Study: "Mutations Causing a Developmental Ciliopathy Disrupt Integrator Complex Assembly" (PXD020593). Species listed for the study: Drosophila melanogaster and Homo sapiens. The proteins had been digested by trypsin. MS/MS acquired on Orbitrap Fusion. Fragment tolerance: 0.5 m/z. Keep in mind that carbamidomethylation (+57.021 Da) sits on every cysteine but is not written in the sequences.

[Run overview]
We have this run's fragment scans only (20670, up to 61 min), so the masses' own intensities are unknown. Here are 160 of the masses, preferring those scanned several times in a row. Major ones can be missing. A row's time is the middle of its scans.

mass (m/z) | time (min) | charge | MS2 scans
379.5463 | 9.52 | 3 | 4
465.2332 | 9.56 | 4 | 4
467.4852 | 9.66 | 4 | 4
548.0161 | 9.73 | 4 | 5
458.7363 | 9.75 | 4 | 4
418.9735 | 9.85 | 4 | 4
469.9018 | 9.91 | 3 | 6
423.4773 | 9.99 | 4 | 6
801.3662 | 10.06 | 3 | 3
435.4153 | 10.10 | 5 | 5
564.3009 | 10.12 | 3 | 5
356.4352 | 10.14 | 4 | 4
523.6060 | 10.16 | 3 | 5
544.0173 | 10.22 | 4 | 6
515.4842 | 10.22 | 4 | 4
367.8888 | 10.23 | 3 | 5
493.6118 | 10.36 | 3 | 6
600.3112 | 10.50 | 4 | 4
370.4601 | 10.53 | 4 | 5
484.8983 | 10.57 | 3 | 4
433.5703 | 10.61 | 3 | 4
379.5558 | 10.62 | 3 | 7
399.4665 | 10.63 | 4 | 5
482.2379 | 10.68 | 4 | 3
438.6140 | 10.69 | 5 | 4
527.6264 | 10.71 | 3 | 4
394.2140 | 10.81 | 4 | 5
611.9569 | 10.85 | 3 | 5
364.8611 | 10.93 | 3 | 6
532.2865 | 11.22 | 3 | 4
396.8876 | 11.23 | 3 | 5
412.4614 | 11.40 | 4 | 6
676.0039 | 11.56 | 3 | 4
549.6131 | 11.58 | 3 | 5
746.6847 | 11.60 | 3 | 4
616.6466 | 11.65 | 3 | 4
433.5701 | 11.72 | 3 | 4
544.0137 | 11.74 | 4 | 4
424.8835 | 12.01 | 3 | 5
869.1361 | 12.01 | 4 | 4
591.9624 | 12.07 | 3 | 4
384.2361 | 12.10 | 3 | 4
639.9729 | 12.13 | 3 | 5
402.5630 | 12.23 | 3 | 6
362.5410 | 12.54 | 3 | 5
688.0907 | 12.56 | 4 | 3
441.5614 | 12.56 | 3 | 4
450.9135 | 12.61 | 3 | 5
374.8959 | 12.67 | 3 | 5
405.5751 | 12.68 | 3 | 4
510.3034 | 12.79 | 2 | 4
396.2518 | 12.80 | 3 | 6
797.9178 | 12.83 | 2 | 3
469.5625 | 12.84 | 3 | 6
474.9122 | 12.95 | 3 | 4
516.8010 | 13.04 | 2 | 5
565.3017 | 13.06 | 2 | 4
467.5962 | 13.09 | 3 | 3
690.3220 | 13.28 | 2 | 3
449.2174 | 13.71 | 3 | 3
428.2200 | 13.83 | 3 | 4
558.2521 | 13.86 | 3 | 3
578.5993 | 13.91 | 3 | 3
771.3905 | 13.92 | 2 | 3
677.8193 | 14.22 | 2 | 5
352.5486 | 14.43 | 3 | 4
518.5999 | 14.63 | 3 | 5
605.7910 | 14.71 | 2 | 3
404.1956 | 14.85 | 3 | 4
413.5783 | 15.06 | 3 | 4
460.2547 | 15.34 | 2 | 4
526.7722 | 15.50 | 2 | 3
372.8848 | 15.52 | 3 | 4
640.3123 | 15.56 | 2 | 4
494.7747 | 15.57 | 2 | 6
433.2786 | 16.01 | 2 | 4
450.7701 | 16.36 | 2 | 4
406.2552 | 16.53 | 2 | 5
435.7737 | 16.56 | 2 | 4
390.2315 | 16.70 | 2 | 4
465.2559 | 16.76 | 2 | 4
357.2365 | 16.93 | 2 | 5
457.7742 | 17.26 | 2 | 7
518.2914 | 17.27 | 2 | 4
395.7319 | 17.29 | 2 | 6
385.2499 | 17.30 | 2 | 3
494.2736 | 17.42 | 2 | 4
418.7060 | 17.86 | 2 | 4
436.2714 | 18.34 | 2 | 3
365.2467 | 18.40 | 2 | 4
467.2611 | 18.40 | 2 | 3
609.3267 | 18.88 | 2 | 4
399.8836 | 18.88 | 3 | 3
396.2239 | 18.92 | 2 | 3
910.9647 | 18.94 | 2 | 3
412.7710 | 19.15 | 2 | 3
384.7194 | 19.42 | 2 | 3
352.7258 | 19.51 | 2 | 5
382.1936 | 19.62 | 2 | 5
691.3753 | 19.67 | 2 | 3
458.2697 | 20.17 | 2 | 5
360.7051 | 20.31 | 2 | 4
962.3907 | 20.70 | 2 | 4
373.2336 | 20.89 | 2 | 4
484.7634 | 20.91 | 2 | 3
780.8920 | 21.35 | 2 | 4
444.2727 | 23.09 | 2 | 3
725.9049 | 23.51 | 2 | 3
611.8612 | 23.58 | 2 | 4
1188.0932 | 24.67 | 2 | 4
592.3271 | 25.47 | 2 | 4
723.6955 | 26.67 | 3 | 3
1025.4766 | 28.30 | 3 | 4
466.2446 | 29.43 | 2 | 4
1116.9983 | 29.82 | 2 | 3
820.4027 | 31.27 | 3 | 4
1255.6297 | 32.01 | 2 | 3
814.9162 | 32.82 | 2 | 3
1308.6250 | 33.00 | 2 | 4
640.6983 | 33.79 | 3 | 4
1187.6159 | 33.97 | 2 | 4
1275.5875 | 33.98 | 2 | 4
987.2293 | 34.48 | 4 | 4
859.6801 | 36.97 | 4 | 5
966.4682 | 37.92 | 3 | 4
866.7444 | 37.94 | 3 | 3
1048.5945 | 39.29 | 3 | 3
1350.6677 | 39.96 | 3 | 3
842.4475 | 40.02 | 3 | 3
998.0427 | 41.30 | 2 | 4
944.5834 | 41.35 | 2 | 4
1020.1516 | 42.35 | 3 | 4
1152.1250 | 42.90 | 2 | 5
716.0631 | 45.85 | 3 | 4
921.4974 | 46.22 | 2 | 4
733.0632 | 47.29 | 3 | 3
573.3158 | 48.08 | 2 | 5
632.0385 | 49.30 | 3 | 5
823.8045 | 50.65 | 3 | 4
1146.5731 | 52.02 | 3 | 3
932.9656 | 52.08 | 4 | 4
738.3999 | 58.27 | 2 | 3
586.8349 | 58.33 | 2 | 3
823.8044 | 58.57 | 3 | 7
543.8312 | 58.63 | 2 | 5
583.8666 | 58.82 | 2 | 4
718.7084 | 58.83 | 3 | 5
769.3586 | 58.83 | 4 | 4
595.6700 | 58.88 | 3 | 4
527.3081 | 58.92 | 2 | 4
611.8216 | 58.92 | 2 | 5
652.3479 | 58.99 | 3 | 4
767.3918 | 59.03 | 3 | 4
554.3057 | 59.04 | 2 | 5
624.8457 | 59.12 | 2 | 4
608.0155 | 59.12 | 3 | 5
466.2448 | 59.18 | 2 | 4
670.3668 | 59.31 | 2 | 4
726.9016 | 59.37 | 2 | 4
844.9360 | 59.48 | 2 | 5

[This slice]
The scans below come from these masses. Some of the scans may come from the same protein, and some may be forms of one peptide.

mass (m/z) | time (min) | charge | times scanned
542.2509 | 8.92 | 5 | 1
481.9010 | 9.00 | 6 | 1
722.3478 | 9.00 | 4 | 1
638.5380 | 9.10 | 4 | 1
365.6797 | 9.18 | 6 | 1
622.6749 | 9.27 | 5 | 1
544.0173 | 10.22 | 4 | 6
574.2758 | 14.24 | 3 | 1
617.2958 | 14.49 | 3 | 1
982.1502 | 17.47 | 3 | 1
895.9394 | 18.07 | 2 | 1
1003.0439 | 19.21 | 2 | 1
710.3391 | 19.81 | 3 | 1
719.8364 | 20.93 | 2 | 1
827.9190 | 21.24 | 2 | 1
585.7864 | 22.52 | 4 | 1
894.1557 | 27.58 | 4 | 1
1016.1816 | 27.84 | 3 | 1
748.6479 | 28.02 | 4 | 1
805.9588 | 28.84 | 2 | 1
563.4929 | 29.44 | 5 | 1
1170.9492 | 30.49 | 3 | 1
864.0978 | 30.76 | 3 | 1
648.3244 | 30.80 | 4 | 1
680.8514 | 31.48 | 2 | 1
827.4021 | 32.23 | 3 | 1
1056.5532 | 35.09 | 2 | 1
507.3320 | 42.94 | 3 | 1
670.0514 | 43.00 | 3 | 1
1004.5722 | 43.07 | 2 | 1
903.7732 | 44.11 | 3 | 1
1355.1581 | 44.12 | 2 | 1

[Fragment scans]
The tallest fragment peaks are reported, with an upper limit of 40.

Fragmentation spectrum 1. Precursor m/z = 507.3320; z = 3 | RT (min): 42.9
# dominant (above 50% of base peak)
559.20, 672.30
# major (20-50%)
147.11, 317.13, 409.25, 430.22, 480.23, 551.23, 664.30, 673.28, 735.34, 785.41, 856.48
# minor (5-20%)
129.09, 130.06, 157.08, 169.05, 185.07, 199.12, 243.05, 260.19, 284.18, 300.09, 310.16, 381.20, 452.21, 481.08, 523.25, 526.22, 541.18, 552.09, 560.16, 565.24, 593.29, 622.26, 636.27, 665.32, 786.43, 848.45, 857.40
Sequence: APVLVALALIELGLK
Assignment confidence: 99%
From: PRL-1 phosphatase (PRL-1, O61722)
Peaks accounted for:
m/z 147.11: y1
m/z 169.05: b2
m/z 243.05: y2-NH3
m/z 260.19: y2
m/z 300.09: y3-NH3
m/z 317.13: y3
m/z 381.20: b4
m/z 430.22: y4
m/z 452.21: a5
m/z 480.23: b5
m/z 481.08: b5 M+1
m/z 523.25: a6
m/z 551.23: b6
m/z 552.09: b6 M+1
m/z 559.20: y5
m/z 560.16: y5 M+1
m/z 593.29: b12-H2O 2+
m/z 664.30: b7
m/z 665.32: b7 M+1
m/z 672.30: y6
m/z 673.28: y6 M+1
m/z 735.34: b8
m/z 785.41: y7
m/z 786.43: y7 M+1
m/z 848.45: b9
m/z 856.48: y8
m/z 857.40: y8 M+1

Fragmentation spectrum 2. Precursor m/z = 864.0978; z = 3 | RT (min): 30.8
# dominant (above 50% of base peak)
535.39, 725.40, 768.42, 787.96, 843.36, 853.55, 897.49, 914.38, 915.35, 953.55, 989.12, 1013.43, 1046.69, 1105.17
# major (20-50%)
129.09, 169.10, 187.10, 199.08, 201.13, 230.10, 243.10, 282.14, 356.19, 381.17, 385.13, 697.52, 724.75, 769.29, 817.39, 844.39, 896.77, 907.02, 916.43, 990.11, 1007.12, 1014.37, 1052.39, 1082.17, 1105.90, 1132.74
Sequence: NDPTADALSGLSPWLHFGHISAQR
Assignment confidence: 99%
From: Deoxyribodipyrimidine photo-lyase (phr, Q24443)
Peaks accounted for:
m/z 230.10: b2
m/z 356.19: y3-H2O or y6 2+
m/z 724.75: y12 2+
m/z 768.42: y7 or y13 2+
m/z 787.96: y22 3+
m/z 853.55: y15 2+
m/z 896.77: y16 2+
m/z 953.55: y17 2+
m/z 989.12: y18 2+
m/z 1046.69: y19 2+
m/z 1052.39: y9
m/z 1082.17: y20 2+
m/z 1132.74: y21 2+

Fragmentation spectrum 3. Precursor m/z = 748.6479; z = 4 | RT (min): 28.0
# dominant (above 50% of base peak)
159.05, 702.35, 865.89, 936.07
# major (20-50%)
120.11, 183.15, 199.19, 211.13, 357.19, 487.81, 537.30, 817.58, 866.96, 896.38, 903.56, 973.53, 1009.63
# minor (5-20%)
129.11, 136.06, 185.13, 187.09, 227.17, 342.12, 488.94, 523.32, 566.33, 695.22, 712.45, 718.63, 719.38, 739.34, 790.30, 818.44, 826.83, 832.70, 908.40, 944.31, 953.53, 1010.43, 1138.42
Sequence: SVPLVQVDAHNVVPLWVASDKQEYAAR
Assignment confidence: 99%
From: Deoxyribodipyrimidine photo-lyase (phr, Q24443)
Peaks accounted for:
m/z 136.06: imm Y
m/z 159.05: imm W
m/z 187.09: b2
m/z 199.19: b4 2+
m/z 695.22: y18 3+
m/z 712.45: y12 2+
m/z 719.38: y6-H2O or b14-H2O 2+
m/z 790.30: y21 3+
m/z 817.58: y14 2+
m/z 865.89: y23 3+
m/z 903.56: y24 3+
m/z 936.07: y25 3+
m/z 973.53: y17 2+
m/z 1138.42: y10

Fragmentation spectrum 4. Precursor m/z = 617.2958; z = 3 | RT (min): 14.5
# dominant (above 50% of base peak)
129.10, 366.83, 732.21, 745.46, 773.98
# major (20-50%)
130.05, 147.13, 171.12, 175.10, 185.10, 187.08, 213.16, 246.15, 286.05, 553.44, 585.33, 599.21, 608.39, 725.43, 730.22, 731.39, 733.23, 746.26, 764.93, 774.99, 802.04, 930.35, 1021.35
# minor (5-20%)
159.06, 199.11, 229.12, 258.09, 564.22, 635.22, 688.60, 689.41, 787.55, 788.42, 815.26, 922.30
Sequence: DSTPPGHVEPTPAMSAQK
Assignment confidence: 90%
From: Protein split ends (spen, Q8SX83)
Peaks accounted for:
m/z 129.10: y1-H2O
m/z 147.13: y1
m/z 175.10: a2
m/z 185.10: b2-H2O
m/z 258.09: y2-NH3
m/z 286.05: b3-H2O
m/z 366.83: y7 2+
m/z 564.22: y5
m/z 599.21: b12-H2O 2+
m/z 608.39: b12 2+
m/z 635.22: y6
m/z 725.43: y14 2+
m/z 732.21: y7
m/z 733.23: y7 M+1
m/z 764.93: y15-H2O 2+
m/z 773.98: y15 2+
m/z 788.42: b16 2+
m/z 815.26: y8-H2O or y16-H2O 2+
m/z 930.35: y9

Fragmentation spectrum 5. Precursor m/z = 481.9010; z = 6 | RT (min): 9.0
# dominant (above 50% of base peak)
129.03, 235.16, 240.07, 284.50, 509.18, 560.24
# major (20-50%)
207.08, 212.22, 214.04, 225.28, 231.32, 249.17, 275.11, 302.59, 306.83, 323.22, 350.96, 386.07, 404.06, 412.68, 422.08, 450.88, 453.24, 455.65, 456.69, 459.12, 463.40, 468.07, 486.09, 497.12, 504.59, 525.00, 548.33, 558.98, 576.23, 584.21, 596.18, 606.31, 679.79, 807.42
Sequence: VGSHSQPNQQQQLPHQQSSSGHPHQK
Assignment confidence: 90%
From: Protein split ends (spen, Q8SX83)
Peaks accounted for:
m/z 129.03: a2 or y1-H2O
m/z 275.11: y2
m/z 404.06: b8 2+
m/z 468.07: b5 or b9 2+
m/z 509.18: y4
m/z 596.18: b6
m/z 807.42: b8 or y21 3+

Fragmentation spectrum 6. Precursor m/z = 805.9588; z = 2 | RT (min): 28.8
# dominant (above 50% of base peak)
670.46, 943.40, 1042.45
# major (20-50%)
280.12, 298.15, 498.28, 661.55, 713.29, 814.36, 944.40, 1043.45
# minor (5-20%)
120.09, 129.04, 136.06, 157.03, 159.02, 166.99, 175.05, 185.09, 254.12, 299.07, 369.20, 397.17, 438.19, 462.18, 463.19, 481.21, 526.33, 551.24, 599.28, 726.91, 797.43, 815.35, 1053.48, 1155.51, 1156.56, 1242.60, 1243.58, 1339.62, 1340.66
Sequence: ASLPSLVETNTPLLR
Assignment confidence: 99%
From: Protein split ends (spen, Q8SX83)
Peaks accounted for:
m/z 157.03: y1-H2O
m/z 159.02: b2
m/z 175.05: y1
m/z 254.12: b3-H2O
m/z 369.20: b4
m/z 438.19: b5-H2O
m/z 481.21: y4-NH3
m/z 498.28: y4
m/z 551.24: b6-H2O
m/z 599.28: y5
m/z 670.46: y12 2+
m/z 713.29: y6
m/z 726.91: y13 2+
m/z 814.36: y7
m/z 815.35: y7 M+1
m/z 943.40: y8
m/z 944.40: y8 M+1
m/z 1042.45: y9
m/z 1043.45: y9 M+1
m/z 1155.51: y10
m/z 1156.56: y10 M+1
m/z 1242.60: y11
m/z 1243.58: y11 M+1
m/z 1339.62: y12
m/z 1340.66: y12 M+1

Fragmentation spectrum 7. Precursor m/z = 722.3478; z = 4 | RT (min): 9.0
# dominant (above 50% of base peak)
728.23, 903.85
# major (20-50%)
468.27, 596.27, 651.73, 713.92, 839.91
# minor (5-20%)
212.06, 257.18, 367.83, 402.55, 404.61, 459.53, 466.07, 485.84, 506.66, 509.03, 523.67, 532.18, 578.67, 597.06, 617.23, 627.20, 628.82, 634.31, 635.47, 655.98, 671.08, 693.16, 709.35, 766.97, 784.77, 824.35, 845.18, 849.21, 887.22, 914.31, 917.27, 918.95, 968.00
Sequence: VGSHSQPNQQQQLPHQQSSSGHPHQK
Assignment confidence: 90%
From: Protein split ends (spen, Q8SX83)
Peaks accounted for:
m/z 257.18: y2-H2O
m/z 468.27: b5 or b9 2+
m/z 485.84: y13 3+
m/z 509.03: y4
m/z 532.18: b10 2+
m/z 596.27: b6
m/z 693.16: b7
m/z 728.23: y13 2+
m/z 784.77: y14 2+
m/z 914.31: b25 3+

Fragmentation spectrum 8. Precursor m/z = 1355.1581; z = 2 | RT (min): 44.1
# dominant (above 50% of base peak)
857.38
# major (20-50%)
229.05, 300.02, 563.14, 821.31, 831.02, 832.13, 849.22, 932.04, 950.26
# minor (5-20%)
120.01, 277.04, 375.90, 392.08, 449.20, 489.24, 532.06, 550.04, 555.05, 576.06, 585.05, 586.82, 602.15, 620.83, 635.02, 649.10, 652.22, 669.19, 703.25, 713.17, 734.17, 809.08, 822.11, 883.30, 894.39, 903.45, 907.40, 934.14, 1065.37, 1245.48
Sequence: DLAFEDGTFPPQQVVDEWFEVLK
Assignment confidence: 90%
From: PRL-1 phosphatase (PRL-1, O61722)
Peaks accounted for:
m/z 120.01: imm F
m/z 229.05: b2
m/z 300.02: b3
m/z 576.06: b5
m/z 809.08: y13 2+
m/z 821.31: y6
m/z 849.22: b8
m/z 857.38: y14 2+
m/z 950.26: y7
m/z 1065.37: y8
m/z 1245.48: y10-H2O

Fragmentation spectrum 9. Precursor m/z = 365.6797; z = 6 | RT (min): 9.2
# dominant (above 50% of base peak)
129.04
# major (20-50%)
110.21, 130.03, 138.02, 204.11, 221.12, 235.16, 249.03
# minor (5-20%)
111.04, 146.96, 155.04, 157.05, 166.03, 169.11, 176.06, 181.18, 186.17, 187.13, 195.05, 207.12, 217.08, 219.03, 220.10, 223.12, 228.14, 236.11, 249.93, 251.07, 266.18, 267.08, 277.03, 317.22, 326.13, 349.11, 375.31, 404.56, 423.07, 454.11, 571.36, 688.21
Sequence: GVAM(+15.99)NPVEHPHGGGNHQHIGK
Assignment confidence: 99%
From: Large ribosomal subunit protein uL2 (RpL8, Q9V3G1)
Peaks accounted for:
m/z 110.21: imm H
m/z 129.04: a2 or y1-H2O
m/z 146.96: y1
m/z 157.05: b2
m/z 186.17: y2-H2O
m/z 204.11: y2
m/z 228.14: b3
m/z 317.22: y3
m/z 454.11: y4
m/z 571.36: y11 2+
m/z 688.21: y13 2+

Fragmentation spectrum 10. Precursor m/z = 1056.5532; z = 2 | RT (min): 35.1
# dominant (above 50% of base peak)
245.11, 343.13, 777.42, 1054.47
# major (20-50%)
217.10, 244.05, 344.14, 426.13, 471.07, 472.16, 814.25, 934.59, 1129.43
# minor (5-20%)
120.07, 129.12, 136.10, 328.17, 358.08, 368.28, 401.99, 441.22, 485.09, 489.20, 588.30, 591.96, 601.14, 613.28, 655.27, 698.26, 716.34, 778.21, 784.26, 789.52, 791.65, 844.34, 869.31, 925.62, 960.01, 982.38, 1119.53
Sequence: MLPFVQENVPEMLLQPAR
Assignment confidence: 90%
From: Uncharacterized protein (CG9114, C5I7B3)
Peaks accounted for:
m/z 120.07: imm F
m/z 217.10: a2
m/z 245.11: b2
m/z 343.13: y3
m/z 471.07: y4 or b4-H2O
m/z 472.16: b4-NH3
m/z 489.20: b4
m/z 588.30: b5
m/z 698.26: b6-H2O
m/z 716.34: b6
m/z 925.62: y16-H2O 2+
m/z 934.59: y16 2+
m/z 1054.47: y9

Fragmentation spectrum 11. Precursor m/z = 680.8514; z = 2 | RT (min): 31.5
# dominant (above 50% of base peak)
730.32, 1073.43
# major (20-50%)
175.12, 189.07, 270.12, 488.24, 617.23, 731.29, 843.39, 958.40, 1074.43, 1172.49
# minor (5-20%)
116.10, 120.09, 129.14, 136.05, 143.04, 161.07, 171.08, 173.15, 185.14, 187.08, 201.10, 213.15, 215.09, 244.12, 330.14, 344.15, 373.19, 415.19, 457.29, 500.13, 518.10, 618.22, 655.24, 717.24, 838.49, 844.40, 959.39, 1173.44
Sequence: STVDDIIEDVVR
Assignment confidence: 99%
From: Protein split ends (spen, Q8SX83)
Peaks accounted for:
m/z 161.07: a2
m/z 171.08: b2-H2O
m/z 175.12: y1
m/z 189.07: b2
m/z 270.12: b3-H2O
m/z 373.19: y3
m/z 488.24: y4
m/z 500.13: b5-H2O
m/z 518.10: b5
m/z 617.23: y5
m/z 618.22: y5 M+1
m/z 730.32: y6
m/z 731.29: y6 M+1
m/z 843.39: y7
m/z 844.40: y7 M+1
m/z 958.40: y8
m/z 959.39: y8 M+1
m/z 1073.43: y9
m/z 1074.43: y9 M+1
m/z 1172.49: y10
m/z 1173.44: y10 M+1

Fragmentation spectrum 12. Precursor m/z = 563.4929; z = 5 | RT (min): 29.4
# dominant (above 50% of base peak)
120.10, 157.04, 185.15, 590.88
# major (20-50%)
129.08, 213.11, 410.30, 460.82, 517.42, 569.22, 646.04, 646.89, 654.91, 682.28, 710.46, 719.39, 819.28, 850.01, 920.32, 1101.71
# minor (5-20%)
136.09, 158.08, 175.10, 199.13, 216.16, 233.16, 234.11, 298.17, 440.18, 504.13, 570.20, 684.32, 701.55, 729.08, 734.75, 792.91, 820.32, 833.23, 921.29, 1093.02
Sequence: ALLVSKPDYQNFEQFLTHLEHQR
Assignment confidence: 99%
From: Deoxyribodipyrimidine photo-lyase (phr, Q24443)
Peaks accounted for:
m/z 120.10: imm F
m/z 136.09: imm Y
m/z 157.04: a2 or y1-H2O
m/z 175.10: y1
m/z 185.15: b2
m/z 199.13: b4 2+
m/z 298.17: b3
m/z 410.30: y6 2+
m/z 440.18: y3
m/z 460.82: y7 2+
m/z 517.42: y8 2+
m/z 569.22: y4
m/z 570.20: y4 M+1
m/z 590.88: y9 2+
m/z 654.91: y10 2+
m/z 682.28: y5
m/z 710.46: y11-H2O 2+
m/z 719.39: y11 2+
m/z 734.75: y17 3+
m/z 792.91: y12 2+
m/z 819.28: y6
m/z 820.32: y6 M+1
m/z 850.01: y13 2+
m/z 920.32: y7
m/z 921.29: y7 M+1
m/z 1101.71: y17 2+

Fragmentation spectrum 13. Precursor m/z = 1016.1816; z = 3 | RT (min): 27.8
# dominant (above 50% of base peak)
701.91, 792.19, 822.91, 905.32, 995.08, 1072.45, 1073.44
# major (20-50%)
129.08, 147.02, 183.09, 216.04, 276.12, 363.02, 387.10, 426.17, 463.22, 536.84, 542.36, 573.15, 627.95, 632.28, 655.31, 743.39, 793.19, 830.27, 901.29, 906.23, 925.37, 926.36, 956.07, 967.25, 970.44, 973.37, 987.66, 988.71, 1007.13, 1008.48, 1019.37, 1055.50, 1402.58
Sequence: KATLQIGNVM(+15.99)PLSQM(+15.99)PEGTIICNLEEK
Assignment confidence: 90%
From: Large ribosomal subunit protein uL2 (RpL8, Q9V3G1)
Peaks accounted for:
m/z 129.08: y1-H2O
m/z 147.02: y1
m/z 183.09: b2-NH3
m/z 276.12: y2
m/z 387.10: y3-H2O
m/z 463.22: b9 2+
m/z 536.84: b10 2+
m/z 542.36: b5
m/z 632.28: y5
m/z 655.31: b6
m/z 701.91: y12 2+
m/z 792.19: y6
m/z 793.19: y6 M+1
m/z 822.91: b15 2+
m/z 830.27: y14-H2O 2+
m/z 905.32: y7
m/z 906.23: y7 M+1
m/z 925.37: b9
m/z 926.36: b9 M+1
m/z 987.66: y17 2+
m/z 1055.50: b10-NH3
m/z 1072.45: b10
m/z 1073.44: b10 M+1
m/z 1402.58: y12

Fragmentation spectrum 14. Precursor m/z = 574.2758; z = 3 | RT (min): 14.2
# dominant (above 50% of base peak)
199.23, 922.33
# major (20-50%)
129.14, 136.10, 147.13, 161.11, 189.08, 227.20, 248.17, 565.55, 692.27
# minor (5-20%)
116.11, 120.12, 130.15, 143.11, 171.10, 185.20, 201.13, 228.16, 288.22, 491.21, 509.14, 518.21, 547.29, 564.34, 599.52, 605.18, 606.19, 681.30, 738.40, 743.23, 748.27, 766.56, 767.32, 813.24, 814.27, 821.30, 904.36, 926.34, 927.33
Sequence: TSGNYATVIAHN(+0.98)QDTK
Assignment confidence: 95%
From: Large ribosomal subunit protein uL2 (RpL8, Q9V3G1)
Peaks accounted for:
m/z 129.14: y1-H2O
m/z 136.10: imm Y
m/z 147.13: y1
m/z 161.11: a2
m/z 171.10: b2-H2O
m/z 189.08: b2
m/z 248.17: y2
m/z 491.21: y4
m/z 564.34: y10 2+
m/z 606.19: y5
m/z 681.30: y12 2+
m/z 738.40: y13 2+
m/z 743.23: y6
m/z 814.27: y7
m/z 927.33: y8

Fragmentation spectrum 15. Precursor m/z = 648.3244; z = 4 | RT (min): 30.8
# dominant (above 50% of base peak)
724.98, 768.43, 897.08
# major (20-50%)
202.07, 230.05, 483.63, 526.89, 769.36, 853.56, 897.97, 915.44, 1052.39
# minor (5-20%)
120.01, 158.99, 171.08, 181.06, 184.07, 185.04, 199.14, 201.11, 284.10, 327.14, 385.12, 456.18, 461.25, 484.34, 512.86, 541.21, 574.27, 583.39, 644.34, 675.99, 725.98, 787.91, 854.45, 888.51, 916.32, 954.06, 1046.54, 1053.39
Same neutral mass as scan 2, in a different charge state and at about the same time. The peaks in common include that scan's b2, y9, y12 2+, y15 2+, y16 2+, y19 2+ and y22 3+.
Sequence: NDPTADALSGLSPWLHFGHISAQR
Assignment confidence: 99%
From: Deoxyribodipyrimidine photo-lyase (phr, Q24443)
Peaks accounted for:
m/z 120.01: imm F
m/z 158.99: imm W
m/z 202.07: a2
m/z 230.05: b2
m/z 327.14: b3
m/z 461.25: y4
m/z 483.63: y12 3+
m/z 512.86: y13 3+
m/z 526.89: y9 2+
m/z 574.27: y5
m/z 583.39: y10 2+
m/z 724.98: y12 2+
m/z 768.43: y7
m/z 769.36: y7 M+1
m/z 787.91: y22 3+
m/z 853.56: y15 2+
m/z 897.08: y16 2+
m/z 915.44: y8
m/z 916.32: y8 M+1
m/z 1046.54: y19 2+
m/z 1052.39: y9
m/z 1053.39: y9 M+1

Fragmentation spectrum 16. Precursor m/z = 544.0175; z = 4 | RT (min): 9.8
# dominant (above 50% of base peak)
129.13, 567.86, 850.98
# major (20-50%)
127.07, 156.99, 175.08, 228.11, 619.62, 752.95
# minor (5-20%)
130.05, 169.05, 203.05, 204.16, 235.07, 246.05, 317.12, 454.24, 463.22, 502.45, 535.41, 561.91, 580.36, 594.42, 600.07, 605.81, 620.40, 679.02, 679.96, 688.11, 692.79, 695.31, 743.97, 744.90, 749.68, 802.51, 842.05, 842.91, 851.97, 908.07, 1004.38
Against scan 9, the neutral mass is about 15.99 Da lighter. Shared peaks include that scan's b2, b3, y3, y4 and y13 2+.
Sequence: GVAMNPVEHPHGGGNHQHIGK
Assignment confidence: 99%
From: Large ribosomal subunit protein uL2 (RpL8, Q9V3G1)
Peaks accounted for:
m/z 129.13: a2 or y1-H2O
m/z 156.99: b2
m/z 228.11: b3
m/z 317.12: y3
m/z 454.24: y4
m/z 502.45: y14 3+ or y10 2+
m/z 535.41: y15 3+
m/z 567.86: y16 3+
m/z 605.81: y17 3+
m/z 619.62: y12 2+ or b18 3+
m/z 688.11: y13 2+
m/z 743.97: y14-H2O 2+
m/z 752.95: y14 2+
m/z 802.51: y15 2+
m/z 842.05: y16-H2O 2+
m/z 850.98: y16 2+
m/z 908.07: y17 2+
m/z 1004.38: y10

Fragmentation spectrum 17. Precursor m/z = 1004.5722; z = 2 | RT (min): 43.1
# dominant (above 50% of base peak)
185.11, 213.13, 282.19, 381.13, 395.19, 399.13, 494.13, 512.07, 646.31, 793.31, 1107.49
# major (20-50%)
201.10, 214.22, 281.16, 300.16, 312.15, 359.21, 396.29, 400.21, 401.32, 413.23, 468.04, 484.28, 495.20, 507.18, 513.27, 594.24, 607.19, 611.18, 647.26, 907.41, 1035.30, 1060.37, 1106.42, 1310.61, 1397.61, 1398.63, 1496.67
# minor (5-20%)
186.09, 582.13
Sequence: VLVSLVSGFAELFGTELVK
Assignment confidence: 99%
From: Protein CLP1 homolog (cbc, Q7K284)
Peaks accounted for:
m/z 185.11: a2
m/z 213.13: b2
m/z 312.15: b3
m/z 359.21: y3
m/z 381.13: b4-H2O
m/z 399.13: b4
m/z 484.28: a5
m/z 494.13: b5-H2O
m/z 594.24: b6-NH3
m/z 611.18: b6
m/z 646.31: y6
m/z 793.31: y7
m/z 1035.30: y9
m/z 1106.42: y10
m/z 1310.61: y12
m/z 1397.61: y13
m/z 1398.63: y13 M+1
m/z 1496.67: y14

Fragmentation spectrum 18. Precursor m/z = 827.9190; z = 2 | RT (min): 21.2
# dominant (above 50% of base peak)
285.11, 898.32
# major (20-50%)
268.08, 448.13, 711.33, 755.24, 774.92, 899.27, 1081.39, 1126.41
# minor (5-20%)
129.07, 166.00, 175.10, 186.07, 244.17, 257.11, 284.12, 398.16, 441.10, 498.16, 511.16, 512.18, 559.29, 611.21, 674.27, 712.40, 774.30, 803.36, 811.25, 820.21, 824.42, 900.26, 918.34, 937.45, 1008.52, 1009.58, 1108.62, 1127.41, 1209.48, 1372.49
Sequence: ETANIDIPNVESQPK
Assignment confidence: 90%
From: Protein split ends (spen, Q8SX83)
Peaks accounted for:
m/z 129.07: y1-H2O
m/z 244.17: y2
m/z 284.12: b3-H2O
m/z 398.16: b4-H2O
m/z 511.16: b5-H2O
m/z 512.18: b5-NH3
m/z 898.32: y8
m/z 899.27: y8 M+1
m/z 1126.41: y10
m/z 1127.41: y10 M+1

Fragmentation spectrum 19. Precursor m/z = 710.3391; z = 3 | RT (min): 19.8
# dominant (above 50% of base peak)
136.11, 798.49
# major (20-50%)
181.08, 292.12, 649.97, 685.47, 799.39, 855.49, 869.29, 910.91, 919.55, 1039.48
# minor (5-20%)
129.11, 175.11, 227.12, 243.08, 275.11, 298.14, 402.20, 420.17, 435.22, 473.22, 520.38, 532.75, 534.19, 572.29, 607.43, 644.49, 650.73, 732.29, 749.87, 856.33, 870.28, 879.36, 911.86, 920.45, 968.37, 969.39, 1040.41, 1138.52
Sequence: YQQNPEACVAVHCVAGLGR
Assignment confidence: 99%
From: PRL-1 phosphatase (PRL-1, O61722)
Peaks accounted for:
m/z 136.11: imm Y
m/z 175.11: y1
m/z 275.11: b2-NH3
m/z 292.12: b2
m/z 402.20: y4
m/z 420.17: b3
m/z 435.22: y8 2+
m/z 473.22: y5
m/z 520.38: y10 2+
m/z 532.75: y15 3+
m/z 534.19: b4
m/z 572.29: y6
m/z 649.97: y12 2+
m/z 685.47: y13 2+
m/z 732.29: y7
m/z 749.87: y14 2+
m/z 798.49: y15 2+
m/z 855.49: y16 2+ or b15-H2O 2+
m/z 869.29: y8
m/z 870.28: y8 M+1
m/z 910.91: y17-H2O 2+ or y17-NH3 2+
m/z 919.55: y17 2+
m/z 968.37: y9
m/z 969.39: y9 M+1
m/z 1039.48: y10
m/z 1040.41: y10 M+1
m/z 1138.52: y11

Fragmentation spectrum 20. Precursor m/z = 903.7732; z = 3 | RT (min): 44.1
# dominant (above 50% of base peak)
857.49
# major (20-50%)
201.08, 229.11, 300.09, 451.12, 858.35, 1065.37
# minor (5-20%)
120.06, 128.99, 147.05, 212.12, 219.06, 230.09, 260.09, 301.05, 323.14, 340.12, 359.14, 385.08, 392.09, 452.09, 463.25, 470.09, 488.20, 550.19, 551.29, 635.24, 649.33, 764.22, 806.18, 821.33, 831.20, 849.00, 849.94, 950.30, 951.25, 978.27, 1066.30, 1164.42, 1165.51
Same neutral mass as scan 8, at another charge and at about the same time. Recurring here: that scan's b2, b3, y6, y7, y8 and y14 2+.
Sequence: DLAFEDGTFPPQQVVDEWFEVLK
Assignment confidence: 99%
From: PRL-1 phosphatase (PRL-1, O61722)
Peaks accounted for:
m/z 120.06: imm F
m/z 128.99: y1-H2O
m/z 147.05: y1
m/z 201.08: a2
m/z 229.11: b2
m/z 260.09: y2
m/z 300.09: b3
m/z 359.14: y3
m/z 470.09: y4-H2O
m/z 488.20: y4
m/z 635.24: y5
m/z 764.22: b14-H2O 2+
m/z 821.33: y6
m/z 831.20: b8-H2O
m/z 857.49: y14 2+
m/z 950.30: y7
m/z 951.25: y7 M+1
m/z 978.27: b9-H2O
m/z 1065.37: y8
m/z 1066.30: y8 M+1
m/z 1164.42: y9
m/z 1165.51: y9 M+1

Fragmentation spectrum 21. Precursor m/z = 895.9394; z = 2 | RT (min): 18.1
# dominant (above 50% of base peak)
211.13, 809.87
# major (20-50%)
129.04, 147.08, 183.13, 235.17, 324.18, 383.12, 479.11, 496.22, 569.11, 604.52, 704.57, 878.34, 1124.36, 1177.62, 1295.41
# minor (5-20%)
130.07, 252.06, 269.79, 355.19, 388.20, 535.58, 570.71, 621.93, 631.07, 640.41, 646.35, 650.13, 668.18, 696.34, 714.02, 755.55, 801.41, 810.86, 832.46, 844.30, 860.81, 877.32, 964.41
Sequence: ATPIIGNCSGGLGNSTGSK
Assignment confidence: 99%
From: Protein split ends (spen, Q8SX83)
Peaks accounted for:
m/z 129.04: y1-H2O
m/z 147.08: y1
m/z 252.06: b3-H2O
m/z 355.19: a4
m/z 383.12: b4
m/z 479.11: y5
m/z 496.22: b5
m/z 650.13: y7
m/z 809.87: y17 2+
m/z 860.81: y18 2+
m/z 877.32: y10
m/z 964.41: y11
m/z 1124.36: y12
m/z 1295.41: y14

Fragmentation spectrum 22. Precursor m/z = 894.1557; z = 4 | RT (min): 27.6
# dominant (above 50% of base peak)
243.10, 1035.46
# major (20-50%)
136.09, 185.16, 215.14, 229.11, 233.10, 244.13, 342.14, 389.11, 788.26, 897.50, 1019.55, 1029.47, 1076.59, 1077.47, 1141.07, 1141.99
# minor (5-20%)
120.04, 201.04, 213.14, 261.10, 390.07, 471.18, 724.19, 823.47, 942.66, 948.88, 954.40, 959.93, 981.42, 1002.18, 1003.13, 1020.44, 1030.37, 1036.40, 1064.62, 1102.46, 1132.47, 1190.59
Sequence: IEVEPYQGYDVEDNEFRPYEAELDEYHPK
Assignment confidence: 90%
From: Protein split ends (spen, Q8SX83)
Peaks accounted for:
m/z 120.04: imm F
m/z 136.09: imm Y
m/z 215.14: a2
m/z 243.10: b2
m/z 244.13: y2
m/z 342.14: b3
m/z 471.18: b4
m/z 788.26: y6
m/z 897.50: y14 2+
m/z 1035.46: y25 3+
m/z 1076.59: y17 2+
m/z 1132.47: y18-NH3 2+ or y18-H2O 2+
m/z 1141.07: y18 2+
m/z 1190.59: y19 2+

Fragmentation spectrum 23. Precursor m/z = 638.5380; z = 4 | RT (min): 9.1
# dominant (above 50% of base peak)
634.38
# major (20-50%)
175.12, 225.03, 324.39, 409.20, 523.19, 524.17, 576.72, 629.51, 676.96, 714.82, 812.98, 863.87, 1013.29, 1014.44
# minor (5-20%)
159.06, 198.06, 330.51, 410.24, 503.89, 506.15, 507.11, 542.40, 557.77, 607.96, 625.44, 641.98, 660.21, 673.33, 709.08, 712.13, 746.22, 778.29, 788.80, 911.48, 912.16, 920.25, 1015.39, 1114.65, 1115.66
Sequence: HSVAESTNTDEEHTPQQHNPHR
Assignment confidence: 99%
From: Protein split ends (spen, Q8SX83)
Peaks accounted for:
m/z 175.12: y1
m/z 198.06: b4 2+
m/z 225.03: b2
m/z 409.20: y3
m/z 410.24: y3 M+1
m/z 503.89: y12 3+
m/z 506.15: b5-H2O or y4-NH3
m/z 523.19: y4
m/z 542.40: y13 3+
m/z 557.77: y9 2+
m/z 634.38: precursor-H2O 4+
m/z 660.21: y5
m/z 676.96: b18 3+ or y17 3+
m/z 812.98: y13 2+
m/z 863.87: y14 2+
m/z 911.48: y15-H2O 2+
m/z 920.25: y15 2+
m/z 1014.44: y17 2+ or a10
m/z 1114.65: y19 2+ or y9

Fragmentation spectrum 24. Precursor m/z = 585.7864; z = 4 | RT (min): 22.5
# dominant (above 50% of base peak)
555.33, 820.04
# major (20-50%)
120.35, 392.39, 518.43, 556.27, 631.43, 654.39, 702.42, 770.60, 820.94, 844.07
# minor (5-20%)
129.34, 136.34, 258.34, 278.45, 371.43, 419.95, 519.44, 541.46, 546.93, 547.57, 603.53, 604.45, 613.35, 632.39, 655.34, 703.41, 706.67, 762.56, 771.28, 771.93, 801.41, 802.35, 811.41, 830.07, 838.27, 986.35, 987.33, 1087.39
Sequence: KELFIAPEGMHTGQFVYCGR
Assignment confidence: 99%
From: Large ribosomal subunit protein uL2 (RpL8, Q9V3G1)
Peaks accounted for:
m/z 120.35: imm F
m/z 278.45: y4 2+
m/z 518.43: b4
m/z 519.44: b4 M+1
m/z 555.33: y4
m/z 556.27: y4 M+1
m/z 631.43: b5
m/z 632.39: b5 M+1
m/z 654.39: y5
m/z 655.34: y5 M+1
m/z 702.42: b6
m/z 703.41: b6 M+1
m/z 706.67: b13 2+ or y12 2+
m/z 770.60: b14 2+
m/z 771.28: y13 2+
m/z 801.41: y6
m/z 820.04: y14 2+
m/z 844.07: b15 2+
m/z 986.35: y8
m/z 987.33: y8 M+1

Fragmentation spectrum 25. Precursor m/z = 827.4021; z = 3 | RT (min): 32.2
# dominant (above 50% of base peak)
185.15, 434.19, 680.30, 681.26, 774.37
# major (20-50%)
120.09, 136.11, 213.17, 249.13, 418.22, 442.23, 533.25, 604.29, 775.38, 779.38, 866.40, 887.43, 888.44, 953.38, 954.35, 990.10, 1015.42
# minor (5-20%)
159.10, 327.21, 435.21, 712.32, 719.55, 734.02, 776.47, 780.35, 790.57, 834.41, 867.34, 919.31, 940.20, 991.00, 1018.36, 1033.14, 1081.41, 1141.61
Sequence: YINDEHFVSGGMDGAIGLWSALK
Assignment confidence: 90%
From: LD17611p (U3-55K, Q8MSW9)
Peaks accounted for:
m/z 120.09: imm F
m/z 136.11: imm Y
m/z 159.10: imm W
m/z 249.13: a2
m/z 418.22: y4
m/z 604.29: y5
m/z 774.37: y7
m/z 775.38: y7 M+1
m/z 887.43: y8
m/z 888.44: y8 M+1
m/z 919.31: b7
m/z 1015.42: y10
m/z 1018.36: b8

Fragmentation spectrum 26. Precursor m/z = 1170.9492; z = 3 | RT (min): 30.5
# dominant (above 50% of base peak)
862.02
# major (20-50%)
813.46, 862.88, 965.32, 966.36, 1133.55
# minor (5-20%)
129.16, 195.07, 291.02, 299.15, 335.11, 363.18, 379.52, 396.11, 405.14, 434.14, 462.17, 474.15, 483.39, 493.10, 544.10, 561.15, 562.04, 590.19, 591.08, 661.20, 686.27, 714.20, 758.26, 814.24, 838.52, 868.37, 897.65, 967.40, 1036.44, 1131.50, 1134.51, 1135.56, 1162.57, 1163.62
Sequence: GLQYPFPSHPPLPNTAAPPPAVQPAPPPLPEMGK
Assignment confidence: 90%
From: Protein split ends (spen, Q8SX83)
Peaks accounted for:
m/z 299.15: b3
m/z 335.11: y3
m/z 434.14: a4
m/z 462.17: b4
m/z 483.39: y9 2+
m/z 544.10: y5-NH3
m/z 561.15: y5
m/z 562.04: y5 M+1
m/z 813.46: y16 2+
m/z 862.02: y17 2+
m/z 868.37: y8
m/z 965.32: y9
m/z 966.36: y9 M+1
m/z 1036.44: y10
m/z 1133.55: y11
m/z 1134.51: y11 M+1

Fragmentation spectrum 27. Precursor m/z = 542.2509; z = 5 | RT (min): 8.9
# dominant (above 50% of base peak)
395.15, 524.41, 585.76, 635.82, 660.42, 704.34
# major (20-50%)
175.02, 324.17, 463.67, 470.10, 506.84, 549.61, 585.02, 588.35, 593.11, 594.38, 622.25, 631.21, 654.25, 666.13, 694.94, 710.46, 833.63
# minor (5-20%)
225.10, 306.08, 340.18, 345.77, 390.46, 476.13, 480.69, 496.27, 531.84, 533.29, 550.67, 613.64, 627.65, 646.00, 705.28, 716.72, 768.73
Against scan 23, this peptide measures about 156.10 Da heavier. Shared peaks include scan 23's b2 and y1. Moved by the same mass, divided by the ion's charge: that scan's y9 2+ to 635.82 (y10 2+ here), y13 3+ to 594.38 (y14 3+ here).
Sequence: HSVAESTNTDEEHTPQQHNPHRR
Assignment confidence: 99%
From: Protein split ends (spen, Q8SX83)
Peaks accounted for:
m/z 175.02: y1
m/z 225.10: b2
m/z 306.08: b6 2+ or b3-H2O
m/z 324.17: b3
m/z 340.18: y5 2+
m/z 395.15: b4
m/z 470.10: y11 3+
m/z 496.27: a5
m/z 594.38: y14 3+
m/z 635.82: y10 2+
m/z 666.13: y16 3+
m/z 704.34: y11 2+
m/z 710.46: b13-H2O 2+
m/z 833.63: y13 2+

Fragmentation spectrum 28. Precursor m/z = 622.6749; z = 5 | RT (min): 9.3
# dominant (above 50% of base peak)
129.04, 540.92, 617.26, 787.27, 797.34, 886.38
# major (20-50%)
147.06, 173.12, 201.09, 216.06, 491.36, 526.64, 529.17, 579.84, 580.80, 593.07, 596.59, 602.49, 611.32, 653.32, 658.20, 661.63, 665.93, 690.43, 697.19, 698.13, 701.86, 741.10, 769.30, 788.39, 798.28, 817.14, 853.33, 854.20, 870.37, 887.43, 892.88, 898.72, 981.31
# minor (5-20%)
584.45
Sequence: LSSQESNHSAGGGGSCGGSSHQIHHEDYVK
Assignment confidence: 90%
From: Protein split ends (spen, Q8SX83)
Peaks accounted for:
m/z 129.04: y1-H2O
m/z 147.06: y1
m/z 173.12: a2
m/z 201.09: b2
m/z 653.32: y5
m/z 690.43: y20 3+
m/z 787.27: b17 2+
m/z 797.34: y14 2+
m/z 898.72: y26 3+

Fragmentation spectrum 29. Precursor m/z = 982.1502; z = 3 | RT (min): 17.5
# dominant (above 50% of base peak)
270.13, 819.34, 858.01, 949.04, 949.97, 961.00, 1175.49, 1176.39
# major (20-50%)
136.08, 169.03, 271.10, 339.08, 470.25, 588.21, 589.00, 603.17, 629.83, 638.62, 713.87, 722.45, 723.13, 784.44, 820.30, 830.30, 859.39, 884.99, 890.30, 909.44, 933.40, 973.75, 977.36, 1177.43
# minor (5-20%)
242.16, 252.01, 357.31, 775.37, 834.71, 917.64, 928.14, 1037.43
Sequence: IYNSSGAHPSTSPSLPATPTSAPSTAQTSK with an M+1 precursor
Assignment confidence: 90%
From: Protein split ends (spen, Q8SX83)
Peaks accounted for:
m/z 136.08: imm Y
m/z 588.21: y12 2+
m/z 723.13: y15 2+
m/z 819.34: y8
m/z 820.30: y8 M+1
m/z 830.30: b8
m/z 834.71: b17 2+
m/z 884.99: b18 2+
m/z 890.30: y9
m/z 933.40: b19 2+
m/z 977.36: y10
m/z 1175.49: y12

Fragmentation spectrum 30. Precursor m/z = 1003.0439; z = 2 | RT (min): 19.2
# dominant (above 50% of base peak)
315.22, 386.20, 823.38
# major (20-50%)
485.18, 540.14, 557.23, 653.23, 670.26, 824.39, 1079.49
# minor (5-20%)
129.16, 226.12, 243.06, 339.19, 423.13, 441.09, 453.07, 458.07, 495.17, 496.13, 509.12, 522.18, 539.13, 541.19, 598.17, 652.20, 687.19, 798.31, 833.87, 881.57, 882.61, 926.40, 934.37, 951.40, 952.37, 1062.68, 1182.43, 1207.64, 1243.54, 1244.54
Sequence: GNASQVIQQQQPQIVAPAK
Assignment confidence: 99%
From: Protein split ends (spen, Q8SX83)
Peaks accounted for:
m/z 226.12: b3-NH3
m/z 243.06: b3
m/z 315.22: y3
m/z 386.20: y4
m/z 441.09: b5-NH3
m/z 458.07: b5
m/z 485.18: y5
m/z 539.13: b6-H2O
m/z 540.14: b6-NH3
m/z 541.19: b6-NH3 M+1
m/z 557.23: b6
m/z 598.17: y6
m/z 652.20: b7-H2O
m/z 653.23: b7-NH3
m/z 670.26: b7
m/z 798.31: b8
m/z 823.38: y8
m/z 824.39: y8 M+1
m/z 926.40: b9
m/z 951.40: y9
m/z 952.37: y9 M+1
m/z 1079.49: y10
m/z 1182.43: b11
m/z 1207.64: y11

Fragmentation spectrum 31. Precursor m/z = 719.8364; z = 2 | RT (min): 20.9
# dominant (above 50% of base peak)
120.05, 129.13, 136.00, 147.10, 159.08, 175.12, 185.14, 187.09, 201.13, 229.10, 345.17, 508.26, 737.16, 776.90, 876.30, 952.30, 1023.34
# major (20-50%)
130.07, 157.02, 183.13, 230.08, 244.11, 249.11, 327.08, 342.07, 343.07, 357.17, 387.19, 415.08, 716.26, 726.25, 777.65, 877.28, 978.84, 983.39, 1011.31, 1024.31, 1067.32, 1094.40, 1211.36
Sequence: ASADAFCEEAIVR
Assignment confidence: 99%
From: Deoxyribodipyrimidine photo-lyase (phr, Q24443)
Peaks accounted for:
m/z 120.05: imm F
m/z 157.02: y1-H2O
m/z 159.08: b2
m/z 175.12: y1
m/z 327.08: b4-H2O
m/z 345.17: b4
m/z 387.19: y3
m/z 716.26: y6
m/z 876.30: y7
m/z 877.28: y7 M+1
m/z 1023.34: y8
m/z 1024.31: y8 M+1
m/z 1094.40: y9

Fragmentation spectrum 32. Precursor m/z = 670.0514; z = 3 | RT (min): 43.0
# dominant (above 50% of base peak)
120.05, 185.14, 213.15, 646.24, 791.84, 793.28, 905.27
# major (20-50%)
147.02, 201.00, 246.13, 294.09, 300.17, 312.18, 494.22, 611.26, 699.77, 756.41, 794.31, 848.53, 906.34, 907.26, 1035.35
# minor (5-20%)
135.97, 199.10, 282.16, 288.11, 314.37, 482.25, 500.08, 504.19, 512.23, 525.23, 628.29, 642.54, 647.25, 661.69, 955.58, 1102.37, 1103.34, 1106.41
Same neutral mass as scan 17, at another charge and at about the same time. Recurring here: scan 17's b2, b3, b6, y6, y7, y9 and y10.
Sequence: VLVSLVSGFAELFGTELVK
Assignment confidence: 99%
From: Protein CLP1 homolog (cbc, Q7K284)
Peaks accounted for:
m/z 120.05: imm F
m/z 147.02: y1
m/z 185.14: a2
m/z 213.15: b2
m/z 246.13: y2
m/z 294.09: b3-H2O
m/z 312.18: b3
m/z 494.22: b5-H2O
m/z 512.23: b5
m/z 611.26: b6
m/z 628.29: y6-H2O
m/z 646.24: y6
m/z 647.25: y6 M+1
m/z 699.77: y13 2+
m/z 793.28: y7
m/z 794.31: y7 M+1
m/z 848.53: y16 2+
m/z 1035.35: y9
m/z 1102.37: b11
m/z 1103.34: b11 M+1
m/z 1106.41: y10

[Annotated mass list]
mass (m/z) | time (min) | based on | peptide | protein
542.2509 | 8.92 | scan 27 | HSVAESTNTDEEHTPQQHNPHRR | spen
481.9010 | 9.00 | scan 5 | VGSHSQPNQQQQLPHQQSSSGHPHQK | spen
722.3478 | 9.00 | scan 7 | VGSHSQPNQQQQLPHQQSSSGHPHQK | spen
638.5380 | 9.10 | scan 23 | HSVAESTNTDEEHTPQQHNPHR | spen
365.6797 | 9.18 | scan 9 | GVAM(+15.99)NPVEHPHGGGNHQHIGK | RpL8
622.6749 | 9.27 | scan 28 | LSSQESNHSAGGGGSCGGSSHQIHHEDYVK | spen
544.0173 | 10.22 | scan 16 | GVAMNPVEHPHGGGNHQHIGK | RpL8
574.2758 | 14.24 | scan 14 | TSGNYATVIAHN(+0.98)QDTK | RpL8
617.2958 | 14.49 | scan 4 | DSTPPGHVEPTPAMSAQK | spen
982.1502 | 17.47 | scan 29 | IYNSSGAHPSTSPSLPATPTSAPSTAQTSK with an M+1 precursor | spen
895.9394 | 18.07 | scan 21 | ATPIIGNCSGGLGNSTGSK | spen
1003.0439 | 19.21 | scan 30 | GNASQVIQQQQPQIVAPAK | spen
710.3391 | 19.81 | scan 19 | YQQNPEACVAVHCVAGLGR | PRL-1
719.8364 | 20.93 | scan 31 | ASADAFCEEAIVR | phr
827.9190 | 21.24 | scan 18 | ETANIDIPNVESQPK | spen
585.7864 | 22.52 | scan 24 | KELFIAPEGMHTGQFVYCGR | RpL8
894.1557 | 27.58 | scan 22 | IEVEPYQGYDVEDNEFRPYEAELDEYHPK | spen
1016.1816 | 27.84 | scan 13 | KATLQIGNVM(+15.99)PLSQM(+15.99)PEGTIICNLEEK | RpL8
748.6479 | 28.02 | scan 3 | SVPLVQVDAHNVVPLWVASDKQEYAAR | phr
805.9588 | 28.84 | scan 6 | ASLPSLVETNTPLLR | spen
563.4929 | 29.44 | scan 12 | ALLVSKPDYQNFEQFLTHLEHQR | phr
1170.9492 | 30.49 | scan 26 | GLQYPFPSHPPLPNTAAPPPAVQPAPPPLPEMGK | spen
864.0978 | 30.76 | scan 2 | NDPTADALSGLSPWLHFGHISAQR | phr
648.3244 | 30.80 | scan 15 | NDPTADALSGLSPWLHFGHISAQR | phr
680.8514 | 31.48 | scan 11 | STVDDIIEDVVR | spen
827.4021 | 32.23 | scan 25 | YINDEHFVSGGMDGAIGLWSALK | U3-55K
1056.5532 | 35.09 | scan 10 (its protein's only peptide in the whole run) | MLPFVQENVPEMLLQPAR | Uncharacterized protein (C5I7B3) (rests on one peptide)
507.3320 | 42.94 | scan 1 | APVLVALALIELGLK | PRL-1
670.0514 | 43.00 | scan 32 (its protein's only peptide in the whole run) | VLVSLVSGFAELFGTELVK | cbc (rests on one peptide)
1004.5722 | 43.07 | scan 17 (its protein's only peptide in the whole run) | VLVSLVSGFAELFGTELVK | cbc (rests on one peptide)
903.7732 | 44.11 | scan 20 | DLAFEDGTFPPQQVVDEWFEVLK | PRL-1
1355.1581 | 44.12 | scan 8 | DLAFEDGTFPPQQVVDEWFEVLK | PRL-1

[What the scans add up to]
- Scans 1, 8, 19 and 20: 3 peptides of PRL-1 phosphatase (PRL-1, O61722). These scans cover residues 72-94 and 97-130 of its 176 residues.
- Scans 2, 3, 12, 15 and 31: 4 peptides of Deoxyribodipyrimidine photo-lyase (phr, Q24443). These scans cover residues 146-168, 318-344, 427-450 and 464-476 of its 640 residues.
- Scans 4, 5, 6, 7, 11, 18, 21, 22, 23, 26, 27, 28, 29 and 30: 13 peptides of Protein split ends (spen, Q8SX83). These scans cover residues 625-653, 1611-1629, 1705-1738, 2150-2179, 2321-2343, 2800-2829, 3460-3474, 4037-4062, 4117-4134, 4515-4526, 4816-4834 and 5431-5445 of its 5560 residues.
- Scans 9, 13, 14, 16 and 24: 4 peptides of Large ribosomal subunit protein uL2 (RpL8, Q9V3G1). These scans cover residues 73-119, 129-144 and 201-221 of its 256 residues.